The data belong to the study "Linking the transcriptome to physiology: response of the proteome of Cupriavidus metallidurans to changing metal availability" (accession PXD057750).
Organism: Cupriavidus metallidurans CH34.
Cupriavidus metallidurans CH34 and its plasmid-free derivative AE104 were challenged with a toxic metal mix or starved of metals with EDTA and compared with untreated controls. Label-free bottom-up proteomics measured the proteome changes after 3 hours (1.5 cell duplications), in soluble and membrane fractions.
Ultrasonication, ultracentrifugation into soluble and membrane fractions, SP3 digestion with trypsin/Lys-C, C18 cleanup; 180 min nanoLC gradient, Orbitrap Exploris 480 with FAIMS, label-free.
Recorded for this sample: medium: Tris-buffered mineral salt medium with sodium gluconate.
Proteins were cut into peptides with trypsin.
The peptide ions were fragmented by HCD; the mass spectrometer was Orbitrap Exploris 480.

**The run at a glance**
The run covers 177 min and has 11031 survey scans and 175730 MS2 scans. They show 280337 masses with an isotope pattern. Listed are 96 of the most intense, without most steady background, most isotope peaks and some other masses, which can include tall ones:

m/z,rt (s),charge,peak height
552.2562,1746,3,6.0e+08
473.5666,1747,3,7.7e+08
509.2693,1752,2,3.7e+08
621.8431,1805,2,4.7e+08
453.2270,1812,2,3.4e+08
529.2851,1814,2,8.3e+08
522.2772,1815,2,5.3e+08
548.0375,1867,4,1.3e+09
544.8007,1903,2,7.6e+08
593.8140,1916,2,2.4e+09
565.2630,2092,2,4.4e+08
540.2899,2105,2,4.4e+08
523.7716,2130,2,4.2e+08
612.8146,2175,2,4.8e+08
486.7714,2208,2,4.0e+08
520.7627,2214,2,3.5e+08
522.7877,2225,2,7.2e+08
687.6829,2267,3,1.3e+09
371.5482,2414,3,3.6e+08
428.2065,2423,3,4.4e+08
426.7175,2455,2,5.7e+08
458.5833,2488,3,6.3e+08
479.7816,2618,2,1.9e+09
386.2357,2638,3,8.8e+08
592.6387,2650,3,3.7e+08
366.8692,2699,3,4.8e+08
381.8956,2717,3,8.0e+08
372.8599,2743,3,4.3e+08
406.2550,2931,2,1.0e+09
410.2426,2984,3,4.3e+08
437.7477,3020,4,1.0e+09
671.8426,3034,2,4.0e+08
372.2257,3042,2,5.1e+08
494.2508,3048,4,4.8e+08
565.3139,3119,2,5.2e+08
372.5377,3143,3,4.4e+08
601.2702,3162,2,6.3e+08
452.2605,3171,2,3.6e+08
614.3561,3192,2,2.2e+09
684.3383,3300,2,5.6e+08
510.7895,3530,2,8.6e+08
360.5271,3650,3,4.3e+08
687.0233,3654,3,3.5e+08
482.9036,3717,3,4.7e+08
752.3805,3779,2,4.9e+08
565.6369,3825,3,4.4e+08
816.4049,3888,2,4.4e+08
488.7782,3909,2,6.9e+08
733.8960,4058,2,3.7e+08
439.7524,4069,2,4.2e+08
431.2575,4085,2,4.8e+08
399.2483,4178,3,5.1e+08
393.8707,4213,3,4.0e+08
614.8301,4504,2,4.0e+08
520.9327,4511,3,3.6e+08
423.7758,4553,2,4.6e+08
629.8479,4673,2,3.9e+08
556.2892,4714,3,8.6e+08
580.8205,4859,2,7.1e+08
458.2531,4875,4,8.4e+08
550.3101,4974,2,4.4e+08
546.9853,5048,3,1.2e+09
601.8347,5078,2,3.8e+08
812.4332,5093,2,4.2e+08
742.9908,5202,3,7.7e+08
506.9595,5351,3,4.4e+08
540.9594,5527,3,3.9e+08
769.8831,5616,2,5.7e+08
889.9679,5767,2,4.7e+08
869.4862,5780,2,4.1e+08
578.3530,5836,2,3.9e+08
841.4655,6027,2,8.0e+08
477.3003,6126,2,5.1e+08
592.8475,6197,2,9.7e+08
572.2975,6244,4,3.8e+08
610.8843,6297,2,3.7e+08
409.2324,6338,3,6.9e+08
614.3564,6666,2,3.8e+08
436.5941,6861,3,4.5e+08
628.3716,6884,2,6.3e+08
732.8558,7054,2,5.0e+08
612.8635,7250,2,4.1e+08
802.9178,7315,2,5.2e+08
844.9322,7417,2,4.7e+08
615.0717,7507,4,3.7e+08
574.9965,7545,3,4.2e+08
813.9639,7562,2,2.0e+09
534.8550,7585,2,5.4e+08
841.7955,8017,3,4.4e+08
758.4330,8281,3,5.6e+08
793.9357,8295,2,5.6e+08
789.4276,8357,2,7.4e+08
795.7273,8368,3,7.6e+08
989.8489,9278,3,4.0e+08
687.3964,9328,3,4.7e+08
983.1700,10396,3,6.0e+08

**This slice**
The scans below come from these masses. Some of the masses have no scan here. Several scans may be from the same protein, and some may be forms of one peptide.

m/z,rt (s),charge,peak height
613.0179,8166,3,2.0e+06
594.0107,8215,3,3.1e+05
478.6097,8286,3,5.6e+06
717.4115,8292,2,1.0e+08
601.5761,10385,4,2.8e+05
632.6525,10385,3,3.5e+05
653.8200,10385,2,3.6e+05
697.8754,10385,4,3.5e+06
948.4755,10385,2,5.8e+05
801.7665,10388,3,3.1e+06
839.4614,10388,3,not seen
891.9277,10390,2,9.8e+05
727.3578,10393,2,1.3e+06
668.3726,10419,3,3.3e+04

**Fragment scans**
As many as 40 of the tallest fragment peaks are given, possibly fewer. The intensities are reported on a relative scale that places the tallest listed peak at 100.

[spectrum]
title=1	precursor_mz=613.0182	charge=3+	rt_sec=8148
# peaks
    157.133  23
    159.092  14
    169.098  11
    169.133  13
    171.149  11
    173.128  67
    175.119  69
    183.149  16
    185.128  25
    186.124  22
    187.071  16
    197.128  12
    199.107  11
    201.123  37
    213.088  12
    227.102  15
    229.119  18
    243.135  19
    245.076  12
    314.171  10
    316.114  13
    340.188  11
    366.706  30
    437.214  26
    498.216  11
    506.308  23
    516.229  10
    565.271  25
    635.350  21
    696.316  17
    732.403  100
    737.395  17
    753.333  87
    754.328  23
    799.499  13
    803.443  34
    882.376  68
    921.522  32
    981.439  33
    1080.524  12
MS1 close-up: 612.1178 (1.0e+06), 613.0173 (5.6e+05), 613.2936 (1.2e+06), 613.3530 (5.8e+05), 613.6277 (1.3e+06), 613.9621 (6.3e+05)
Annotated peaks: 175.119 (y1), 506.308 (y4), 635.350 (y5), 732.403 (y6), 366.706 (y6(2+)), 803.443 (y7), 737.395 (b6), 921.522 (b8), 340.188 (internal-PEL)
Peptide: FAK[+57.0215]LGYLAIAPELFAR
Reliability: unlikely
Next best: [+57.0215]-FAKLGYLAIAPELFAR [unlikely]
Protein: Carboxymethylenebutenolidase (Dienelactone hydrolase) (Rmet_2622, Q1LK27), if the peptide is right

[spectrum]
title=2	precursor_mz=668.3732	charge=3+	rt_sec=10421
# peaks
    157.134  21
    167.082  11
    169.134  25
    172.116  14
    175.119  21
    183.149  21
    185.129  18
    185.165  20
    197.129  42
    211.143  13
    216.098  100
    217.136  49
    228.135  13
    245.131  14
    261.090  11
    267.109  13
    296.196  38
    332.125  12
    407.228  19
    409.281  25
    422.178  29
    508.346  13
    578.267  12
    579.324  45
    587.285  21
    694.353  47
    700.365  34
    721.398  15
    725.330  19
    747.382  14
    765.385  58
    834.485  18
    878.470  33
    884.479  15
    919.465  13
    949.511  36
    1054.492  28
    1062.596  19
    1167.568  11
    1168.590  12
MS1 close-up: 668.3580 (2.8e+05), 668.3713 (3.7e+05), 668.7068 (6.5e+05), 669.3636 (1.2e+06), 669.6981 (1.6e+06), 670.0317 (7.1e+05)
Annotated peaks: 422.178 (y3), 578.267 (y5), 725.330 (y6), 1054.492 (y9), 1167.568 (y10), 216.098 (b2), 267.109 (y2-H2O), 296.196 (internal-PVV), 409.281 (internal-LPVV), 508.346 (internal-PVVLV)
Peptide: TNLPVVLVISEIFGVHEH
Reliability: probable
Protein: Carboxymethylenebutenolidase (Dienelactone hydrolase) (Rmet_2622, Q1LK27)

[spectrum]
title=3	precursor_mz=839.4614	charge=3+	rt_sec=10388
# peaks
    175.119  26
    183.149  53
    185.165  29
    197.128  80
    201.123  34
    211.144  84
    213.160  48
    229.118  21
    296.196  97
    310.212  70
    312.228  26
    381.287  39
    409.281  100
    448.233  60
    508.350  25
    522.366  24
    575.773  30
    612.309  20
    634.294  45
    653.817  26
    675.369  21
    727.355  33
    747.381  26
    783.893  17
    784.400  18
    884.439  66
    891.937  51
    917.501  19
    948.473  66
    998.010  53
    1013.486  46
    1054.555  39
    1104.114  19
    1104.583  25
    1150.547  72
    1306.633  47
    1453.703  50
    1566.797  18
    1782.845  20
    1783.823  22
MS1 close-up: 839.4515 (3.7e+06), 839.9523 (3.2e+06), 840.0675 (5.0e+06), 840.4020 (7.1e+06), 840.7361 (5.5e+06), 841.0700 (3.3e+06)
Annotated peaks: 175.119 (y1), 448.233 (y3), 634.294 (y5), 747.381 (y6), 884.439 (y7), 1013.486 (y8), 1150.547 (y9), 575.773 (y9(2+)), 1306.633 (y11), 653.817 (y11(2+)), 1453.703 (y12), 727.355 (y12(2+)), 1566.797 (y13), 783.893 (y13(2+)), 1782.845 (y15), 891.937 (y15(2+)), 948.473 (y16(2+)), 998.010 (y17(2+)), 1054.555 (y18(2+)), 211.144 (b2), 310.212 (b3), 409.281 (b4), 522.366 (b5), 183.149 (a2), 381.287 (a4), 185.165 (internal-VL-CO), 197.128 (internal-PV), 201.123 (internal-IS), 213.160 (internal-VL), 229.118 (internal-DI), 296.196 (internal-PVV), 312.228 (internal-VVL), 508.350 (internal-PVVLV), 784.400 (y13(2+) M+1)
Peptide: LPVVLVISEIFGVHEHIADIC[+57.0215]R
Reliability: confident
Protein: Carboxymethylenebutenolidase (Dienelactone hydrolase) (Rmet_2622, Q1LK27)

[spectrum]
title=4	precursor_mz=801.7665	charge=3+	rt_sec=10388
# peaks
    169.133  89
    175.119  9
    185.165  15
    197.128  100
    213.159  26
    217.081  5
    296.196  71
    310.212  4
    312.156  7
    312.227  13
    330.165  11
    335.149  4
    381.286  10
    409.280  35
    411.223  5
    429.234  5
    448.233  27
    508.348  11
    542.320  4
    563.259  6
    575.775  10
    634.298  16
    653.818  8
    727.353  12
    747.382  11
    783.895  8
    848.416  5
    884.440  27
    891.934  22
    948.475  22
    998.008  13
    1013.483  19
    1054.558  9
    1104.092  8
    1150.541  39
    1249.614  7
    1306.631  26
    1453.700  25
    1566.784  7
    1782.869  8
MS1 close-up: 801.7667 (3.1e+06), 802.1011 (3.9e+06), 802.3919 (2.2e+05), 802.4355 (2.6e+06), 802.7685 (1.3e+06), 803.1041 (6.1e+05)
Against scan 3, this peptide measures about 113.08 Da lighter. Recurring here: scan 3's y12(2+), y13, y13(2+), y15, y15(2+), y16(2+), y17(2+) and y18(2+). Moved by the same mass: that scan's b3 to 197.128 (b2 here), b4 to 296.196 (b3 here), b5 to 409.280 (b4 here).
Annotated peaks: 175.119 (y1), 335.149 (y2), 448.233 (y3), 563.259 (y4), 634.298 (y5), 747.382 (y6), 884.440 (y7), 1013.483 (y8), 1150.541 (y9), 575.775 (y9(2+)), 1249.614 (y10), 1306.631 (y11), 653.818 (y11(2+)), 1453.700 (y12), 727.353 (y12(2+)), 1566.784 (y13), 783.895 (y13(2+)), 848.416 (y14(2+)), 1782.869 (y15), 891.934 (y15(2+)), 948.475 (y16(2+)), 998.008 (y17(2+)), 1054.558 (y18(2+)), 1104.092 (y19(2+)), 197.128 (b2), 296.196 (b3), 409.280 (b4), 508.348 (b5), 169.133 (a2), 381.286 (a4), 185.165 (internal-VL-CO), 213.159 (internal-VL), 217.081 (internal-SE), 312.156 (internal-ISE-H2O), 312.227 (internal-VVL), 330.165 (internal-ISE), 429.234 (internal-VISE)
Peptide: PVVLVISEIFGVHEHIADIC[+57.0215]R
Reliability: confident
Protein: Carboxymethylenebutenolidase (Dienelactone hydrolase) (Rmet_2622, Q1LK27)

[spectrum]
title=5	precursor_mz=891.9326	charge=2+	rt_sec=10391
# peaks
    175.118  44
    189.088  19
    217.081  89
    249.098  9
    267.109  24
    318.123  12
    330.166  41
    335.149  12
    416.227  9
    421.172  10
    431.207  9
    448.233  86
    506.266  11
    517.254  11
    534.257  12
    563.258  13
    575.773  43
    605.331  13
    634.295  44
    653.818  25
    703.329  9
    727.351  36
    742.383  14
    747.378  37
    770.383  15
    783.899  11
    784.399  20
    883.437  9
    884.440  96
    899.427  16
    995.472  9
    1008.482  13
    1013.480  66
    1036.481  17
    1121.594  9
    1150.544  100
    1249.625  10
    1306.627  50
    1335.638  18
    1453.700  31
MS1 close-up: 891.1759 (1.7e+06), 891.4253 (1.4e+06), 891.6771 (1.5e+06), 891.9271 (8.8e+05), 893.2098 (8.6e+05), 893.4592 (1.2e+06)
Compared with scan 4, the neutral mass is about 620.43 Da lighter. The peaks in common include that scan's y8, y9, y9(2+), y11, y11(2+), y12, y12(2+) and y13(2+).
Annotated peaks: 175.118 (y1), 335.149 (y2), 448.233 (y3), 563.258 (y4), 634.295 (y5), 747.378 (y6), 884.440 (y7), 1013.480 (y8), 1150.544 (y9), 575.773 (y9(2+)), 1306.627 (y11), 653.818 (y11(2+)), 1453.700 (y12), 727.351 (y12(2+)), 783.899 (y13(2+)), 217.081 (b2), 330.166 (b3), 534.257 (b5), 770.383 (b7), 899.427 (b8), 1036.481 (b9), 1335.638 (b12), 318.123 (y2-NH3), 431.207 (y3-NH3), 995.472 (y8-H2O), 189.088 (a2), 742.383 (a7), 1008.482 (a9), 249.098 (internal-HE-H2O), 267.109 (internal-HE), 517.254 (internal-HEHI), 784.399 (y13(2+) M+1)
Peptide: SEIFGVHEHIADIC[+57.0215]R
Reliability: confident
Protein: Carboxymethylenebutenolidase (Dienelactone hydrolase) (Rmet_2622, Q1LK27)

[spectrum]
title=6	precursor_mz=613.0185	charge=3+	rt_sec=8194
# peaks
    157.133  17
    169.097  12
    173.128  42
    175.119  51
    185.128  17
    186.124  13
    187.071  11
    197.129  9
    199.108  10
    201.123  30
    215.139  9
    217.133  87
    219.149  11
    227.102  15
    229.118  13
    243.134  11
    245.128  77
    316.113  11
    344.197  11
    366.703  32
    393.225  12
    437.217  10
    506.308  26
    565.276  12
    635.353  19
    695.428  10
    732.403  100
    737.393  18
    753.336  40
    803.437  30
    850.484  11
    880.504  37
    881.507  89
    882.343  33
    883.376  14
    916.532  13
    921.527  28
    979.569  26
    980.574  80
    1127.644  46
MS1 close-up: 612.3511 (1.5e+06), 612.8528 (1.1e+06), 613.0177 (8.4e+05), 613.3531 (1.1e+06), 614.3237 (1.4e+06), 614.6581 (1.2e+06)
Annotated peaks: 175.119 (y1), 393.225 (y3), 506.308 (y4), 635.353 (y5), 732.403 (y6), 366.703 (y6(2+)), 803.437 (y7), 916.532 (y8), 737.393 (b6), 850.484 (b7), 921.527 (b8)
Peptide: FAK[+57.0215]LGYLAIAPELFAR
Reliability: possible
Next best: [+57.0215]-FAKLGYLAIAPELFAR [unlikely]
Protein: Carboxymethylenebutenolidase (Dienelactone hydrolase) (Rmet_2622, Q1LK27), if the peptide is right

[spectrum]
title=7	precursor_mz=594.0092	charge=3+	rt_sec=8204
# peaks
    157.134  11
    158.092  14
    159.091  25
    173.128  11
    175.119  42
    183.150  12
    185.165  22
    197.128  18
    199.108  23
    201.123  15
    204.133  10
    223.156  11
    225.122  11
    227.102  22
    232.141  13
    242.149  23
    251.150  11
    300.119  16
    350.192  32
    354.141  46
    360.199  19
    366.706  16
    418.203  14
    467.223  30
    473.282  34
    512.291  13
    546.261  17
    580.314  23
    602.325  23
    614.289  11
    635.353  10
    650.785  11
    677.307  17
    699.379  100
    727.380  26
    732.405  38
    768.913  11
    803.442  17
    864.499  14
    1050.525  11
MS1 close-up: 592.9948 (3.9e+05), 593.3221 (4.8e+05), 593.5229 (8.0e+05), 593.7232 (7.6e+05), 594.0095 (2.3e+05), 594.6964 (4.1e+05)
Annotated peaks: 175.119 (y1), 635.353 (y5), 732.405 (y6), 366.706 (y6(2+)), 803.442 (y7), 864.499 (b8), 158.092 (y1-NH3)
Peptide: FAKLGYLAIAPELFAR
Reliability: probable
Protein: Carboxymethylenebutenolidase (Dienelactone hydrolase) (Rmet_2622, Q1LK27)

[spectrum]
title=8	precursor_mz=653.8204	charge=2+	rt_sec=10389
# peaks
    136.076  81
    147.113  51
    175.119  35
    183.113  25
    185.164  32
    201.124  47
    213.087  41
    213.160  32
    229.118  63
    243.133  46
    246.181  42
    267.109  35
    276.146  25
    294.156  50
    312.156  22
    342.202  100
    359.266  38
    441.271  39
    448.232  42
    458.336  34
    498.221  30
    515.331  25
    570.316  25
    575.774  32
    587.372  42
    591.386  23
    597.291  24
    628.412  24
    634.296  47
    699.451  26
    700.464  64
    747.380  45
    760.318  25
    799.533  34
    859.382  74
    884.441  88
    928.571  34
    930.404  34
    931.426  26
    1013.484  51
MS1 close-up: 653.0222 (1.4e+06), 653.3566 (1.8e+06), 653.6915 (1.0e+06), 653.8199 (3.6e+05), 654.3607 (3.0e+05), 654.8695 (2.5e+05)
Against scan 5, the neutral mass is about 476.22 Da lighter. The peaks in common include that scan's y1, y3, y5, y6, y7, y8 and y9(2+). Moved by the same mass: scan 5's b7 to 294.156 (b3 here).
Annotated peaks: 175.119 (y1), 448.232 (y3), 634.296 (y5), 747.380 (y6), 884.441 (y7), 1013.484 (y8), 575.774 (y9(2+)), 294.156 (b3), 276.146 (b3-H2O)
Peptide: GVHEHIADIC[+57.0215]R
Reliability: confident
Protein: Carboxymethylenebutenolidase (Dienelactone hydrolase) (Rmet_2622, Q1LK27)

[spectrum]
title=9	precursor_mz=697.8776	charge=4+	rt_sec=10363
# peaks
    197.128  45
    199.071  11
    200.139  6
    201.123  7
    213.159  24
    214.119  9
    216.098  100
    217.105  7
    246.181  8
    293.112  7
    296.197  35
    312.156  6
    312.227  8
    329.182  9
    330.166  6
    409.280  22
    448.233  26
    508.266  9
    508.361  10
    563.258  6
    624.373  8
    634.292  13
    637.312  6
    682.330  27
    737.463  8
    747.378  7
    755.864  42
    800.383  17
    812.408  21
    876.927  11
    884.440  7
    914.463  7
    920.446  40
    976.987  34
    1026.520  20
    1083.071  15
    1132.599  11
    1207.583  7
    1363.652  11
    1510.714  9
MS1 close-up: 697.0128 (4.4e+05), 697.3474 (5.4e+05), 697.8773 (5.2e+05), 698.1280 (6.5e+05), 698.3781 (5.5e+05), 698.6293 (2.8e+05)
Relative to scan 3, the neutral mass is about 272.12 Da heavier. The peaks in common include scan 3's y3, y5, y6 and y7.
Annotated peaks: 448.233 (y3), 563.258 (y4), 634.292 (y5), 747.378 (y6), 884.440 (y7), 1363.652 (y11), 682.330 (y11(2+)), 1510.714 (y12), 755.864 (y12(2+)), 812.408 (y13(2+)), 876.927 (y14(2+)), 920.446 (y15(2+)), 976.987 (y16(2+)), 1026.520 (y17(2+)), 1083.071 (y18(2+)), 1132.599 (y19(2+)), 216.098 (b2), 329.182 (b3), 624.373 (b6), 737.463 (b7), 199.071 (b2-NH3), 312.156 (b3-NH3), 197.128 (internal-PV), 201.123 (internal-IS), 213.159 (internal-VL), 296.197 (internal-PVV), 312.227 (internal-VVL), 330.166 (internal-ISE), 409.280 (internal-LPVV)
Peptide: TNLPVVLVISEIFGVH[+57.0215]EHIADIC[+57.0215]R
Reliability: possible
Next best: TNLPVVLVISEIFGVHE[+57.0215]HIADIC[+57.0215]R [unlikely]
Protein: Carboxymethylenebutenolidase (Dienelactone hydrolase) (Rmet_2622, Q1LK27), if the peptide is right

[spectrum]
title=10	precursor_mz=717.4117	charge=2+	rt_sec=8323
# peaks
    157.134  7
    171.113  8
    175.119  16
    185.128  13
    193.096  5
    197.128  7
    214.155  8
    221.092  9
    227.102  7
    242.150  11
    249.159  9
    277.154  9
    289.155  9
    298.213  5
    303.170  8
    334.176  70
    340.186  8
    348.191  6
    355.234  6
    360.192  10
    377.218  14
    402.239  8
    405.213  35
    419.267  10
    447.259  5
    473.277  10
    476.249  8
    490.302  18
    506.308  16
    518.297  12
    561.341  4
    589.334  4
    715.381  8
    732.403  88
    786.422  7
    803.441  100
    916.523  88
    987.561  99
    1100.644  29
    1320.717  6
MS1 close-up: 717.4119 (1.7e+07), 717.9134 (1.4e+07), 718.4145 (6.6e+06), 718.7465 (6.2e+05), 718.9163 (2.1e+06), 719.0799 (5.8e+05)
Against scan 7, the neutral mass is about 346.20 Da lighter. The peaks in common include that scan's y1, y6 and y7. Shifted by that mass: that scan's b8 to 518.297 (b5 here).
Annotated peaks: 175.119 (y1), 506.308 (y4), 732.403 (y6), 803.441 (y7), 916.523 (y8), 987.561 (y9), 1100.644 (y10), 171.113 (b2), 334.176 (b3), 447.259 (b4), 518.297 (b5), 715.381 (y6-NH3), 419.267 (a4), 490.302 (a5), 157.134 (internal-LA-CO), 185.128 (internal-LA), 193.096 (internal-GY-CO), 221.092 (internal-GY), 227.102 (internal-PE), 249.159 (internal-YL-CO), 277.154 (internal-YL), 298.213 (internal-LAI), 340.186 (internal-PEL), 348.191 (internal-YLA), 405.213 (internal-GYLA)
Peptide: LGYLAIAPELFAR
Reliability: confident
Protein: Carboxymethylenebutenolidase (Dienelactone hydrolase) (Rmet_2622, Q1LK27)

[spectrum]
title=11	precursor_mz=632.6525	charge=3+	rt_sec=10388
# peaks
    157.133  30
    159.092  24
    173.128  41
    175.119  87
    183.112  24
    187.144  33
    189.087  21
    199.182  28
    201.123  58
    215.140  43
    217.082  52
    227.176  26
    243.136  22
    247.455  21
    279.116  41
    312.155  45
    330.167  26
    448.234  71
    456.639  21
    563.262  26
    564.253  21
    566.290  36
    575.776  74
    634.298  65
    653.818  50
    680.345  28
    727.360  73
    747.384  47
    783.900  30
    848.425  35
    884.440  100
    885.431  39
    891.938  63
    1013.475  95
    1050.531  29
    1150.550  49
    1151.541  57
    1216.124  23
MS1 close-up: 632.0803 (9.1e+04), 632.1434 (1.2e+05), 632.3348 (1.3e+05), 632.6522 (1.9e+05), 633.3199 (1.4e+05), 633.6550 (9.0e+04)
Compared with scan 5, the neutral mass is about 113.09 Da heavier. Shared peaks include scan 5's y6, y7, y8, y9, y9(2+), y11(2+), y12(2+) and y13(2+). Shifted by that mass: that scan's b2 to 330.167 (b3 here).
Annotated peaks: 175.119 (y1), 448.234 (y3), 563.262 (y4), 634.298 (y5), 747.384 (y6), 884.440 (y7), 1013.475 (y8), 1150.550 (y9), 575.776 (y9(2+)), 653.818 (y11(2+)), 727.360 (y12(2+)), 783.900 (y13(2+)), 848.425 (y14(2+)), 891.938 (y15(2+)), 201.123 (b2), 330.167 (b3), 183.112 (b2-H2O), 312.155 (b3-H2O), 566.290 (b10-H2O(2+)), 173.128 (a2), 189.087 (internal-SE-CO), 215.140 (internal-EI-CO), 217.082 (internal-SE), 243.136 (internal-EI)
Peptide: ISEIFGVHEHIADIC[+57.0215]R
Reliability: confident
Protein: Carboxymethylenebutenolidase (Dienelactone hydrolase) (Rmet_2622, Q1LK27)

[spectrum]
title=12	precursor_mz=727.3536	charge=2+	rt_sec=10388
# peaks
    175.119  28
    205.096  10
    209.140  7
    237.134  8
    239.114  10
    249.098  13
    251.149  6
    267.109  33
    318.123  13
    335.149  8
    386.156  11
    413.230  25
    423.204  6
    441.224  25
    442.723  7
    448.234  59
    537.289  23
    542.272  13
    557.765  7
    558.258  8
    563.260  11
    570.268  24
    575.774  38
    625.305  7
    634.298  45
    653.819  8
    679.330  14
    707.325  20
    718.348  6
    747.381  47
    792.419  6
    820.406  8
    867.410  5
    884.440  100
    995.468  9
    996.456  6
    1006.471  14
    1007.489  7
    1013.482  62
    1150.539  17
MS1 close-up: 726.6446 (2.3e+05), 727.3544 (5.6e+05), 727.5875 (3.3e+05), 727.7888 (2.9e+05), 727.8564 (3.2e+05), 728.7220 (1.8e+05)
Compared with scan 8, this peptide measures about 147.07 Da heavier. Shared peaks include that scan's y1, y3, y5, y6, y7, y8 and y9(2+). Moved by the same mass: that scan's b3 to 441.224 (b4 here).
Annotated peaks: 175.119 (y1), 335.149 (y2), 448.234 (y3), 563.260 (y4), 634.298 (y5), 747.381 (y6), 884.440 (y7), 442.723 (y7(2+)), 1013.482 (y8), 1150.539 (y9), 575.774 (y9(2+)), 625.305 (y10(2+)), 653.819 (y11(2+)), 205.096 (b2), 441.224 (b4), 570.268 (b5), 707.325 (b6), 820.406 (b7), 1006.471 (b9), 318.123 (y2-NH3), 867.410 (y7-NH3), 995.468 (y8-H2O), 996.456 (y8-NH3), 413.230 (a4), 542.272 (a5), 679.330 (a6), 792.419 (a7), 718.348 (p-H2O(2+)), 209.140 (internal-VH-CO), 237.134 (internal-VH), 239.114 (internal-HE-CO), 249.098 (internal-HE-H2O), 251.149 (internal-HI), 267.109 (internal-HE)
Peptide: FGVHEHIADIC[+57.0215]R
Reliability: confident
Protein: Carboxymethylenebutenolidase (Dienelactone hydrolase) (Rmet_2622, Q1LK27)

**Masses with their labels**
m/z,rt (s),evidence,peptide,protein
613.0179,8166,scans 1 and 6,FAK[+57.0215]LGYLAIAPELFAR (uncertain),"Carboxymethylenebutenolidase (Dienelactone hydrolase) (Q1LK27), if the peptide is right"
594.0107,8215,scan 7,FAKLGYLAIAPELFAR,Carboxymethylenebutenolidase (Dienelactone hydrolase) (Q1LK27)
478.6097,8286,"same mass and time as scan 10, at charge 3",LGYLAIAPELFAR,Carboxymethylenebutenolidase (Dienelactone hydrolase) (Q1LK27)
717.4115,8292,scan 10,LGYLAIAPELFAR,Carboxymethylenebutenolidase (Dienelactone hydrolase) (Q1LK27)
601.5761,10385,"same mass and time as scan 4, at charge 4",PVVLVISEIFGVHEHIADIC[+57.0215]R,Carboxymethylenebutenolidase (Dienelactone hydrolase) (Q1LK27)
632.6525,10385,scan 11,ISEIFGVHEHIADIC[+57.0215]R,Carboxymethylenebutenolidase (Dienelactone hydrolase) (Q1LK27)
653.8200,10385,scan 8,GVHEHIADIC[+57.0215]R,Carboxymethylenebutenolidase (Dienelactone hydrolase) (Q1LK27)
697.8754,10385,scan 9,TNLPVVLVISEIFGVH[+57.0215]EHIADIC[+57.0215]R (uncertain),"Carboxymethylenebutenolidase (Dienelactone hydrolase) (Q1LK27), if the peptide is right"
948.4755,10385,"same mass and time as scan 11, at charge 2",ISEIFGVHEHIADIC[+57.0215]R,Carboxymethylenebutenolidase (Dienelactone hydrolase) (Q1LK27)
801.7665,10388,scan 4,PVVLVISEIFGVHEHIADIC[+57.0215]R,Carboxymethylenebutenolidase (Dienelactone hydrolase) (Q1LK27)
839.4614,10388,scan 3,LPVVLVISEIFGVHEHIADIC[+57.0215]R,Carboxymethylenebutenolidase (Dienelactone hydrolase) (Q1LK27)
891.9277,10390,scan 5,SEIFGVHEHIADIC[+57.0215]R,Carboxymethylenebutenolidase (Dienelactone hydrolase) (Q1LK27)
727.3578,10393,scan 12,FGVHEHIADIC[+57.0215]R,Carboxymethylenebutenolidase (Dienelactone hydrolase) (Q1LK27)
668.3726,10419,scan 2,TNLPVVLVISEIFGVHEH,Carboxymethylenebutenolidase (Dienelactone hydrolase) (Q1LK27)

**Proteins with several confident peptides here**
- Scans 2, 3, 4, 5, 7, 8, 10, 11 and 12: 9 peptides of Carboxymethylenebutenolidase (Dienelactone hydrolase) (Rmet_2622, Q1LK27). These scans cover residues 73-96 and 98-113 of its 291 residues. Scans 1, 6 and 9 may belong here too.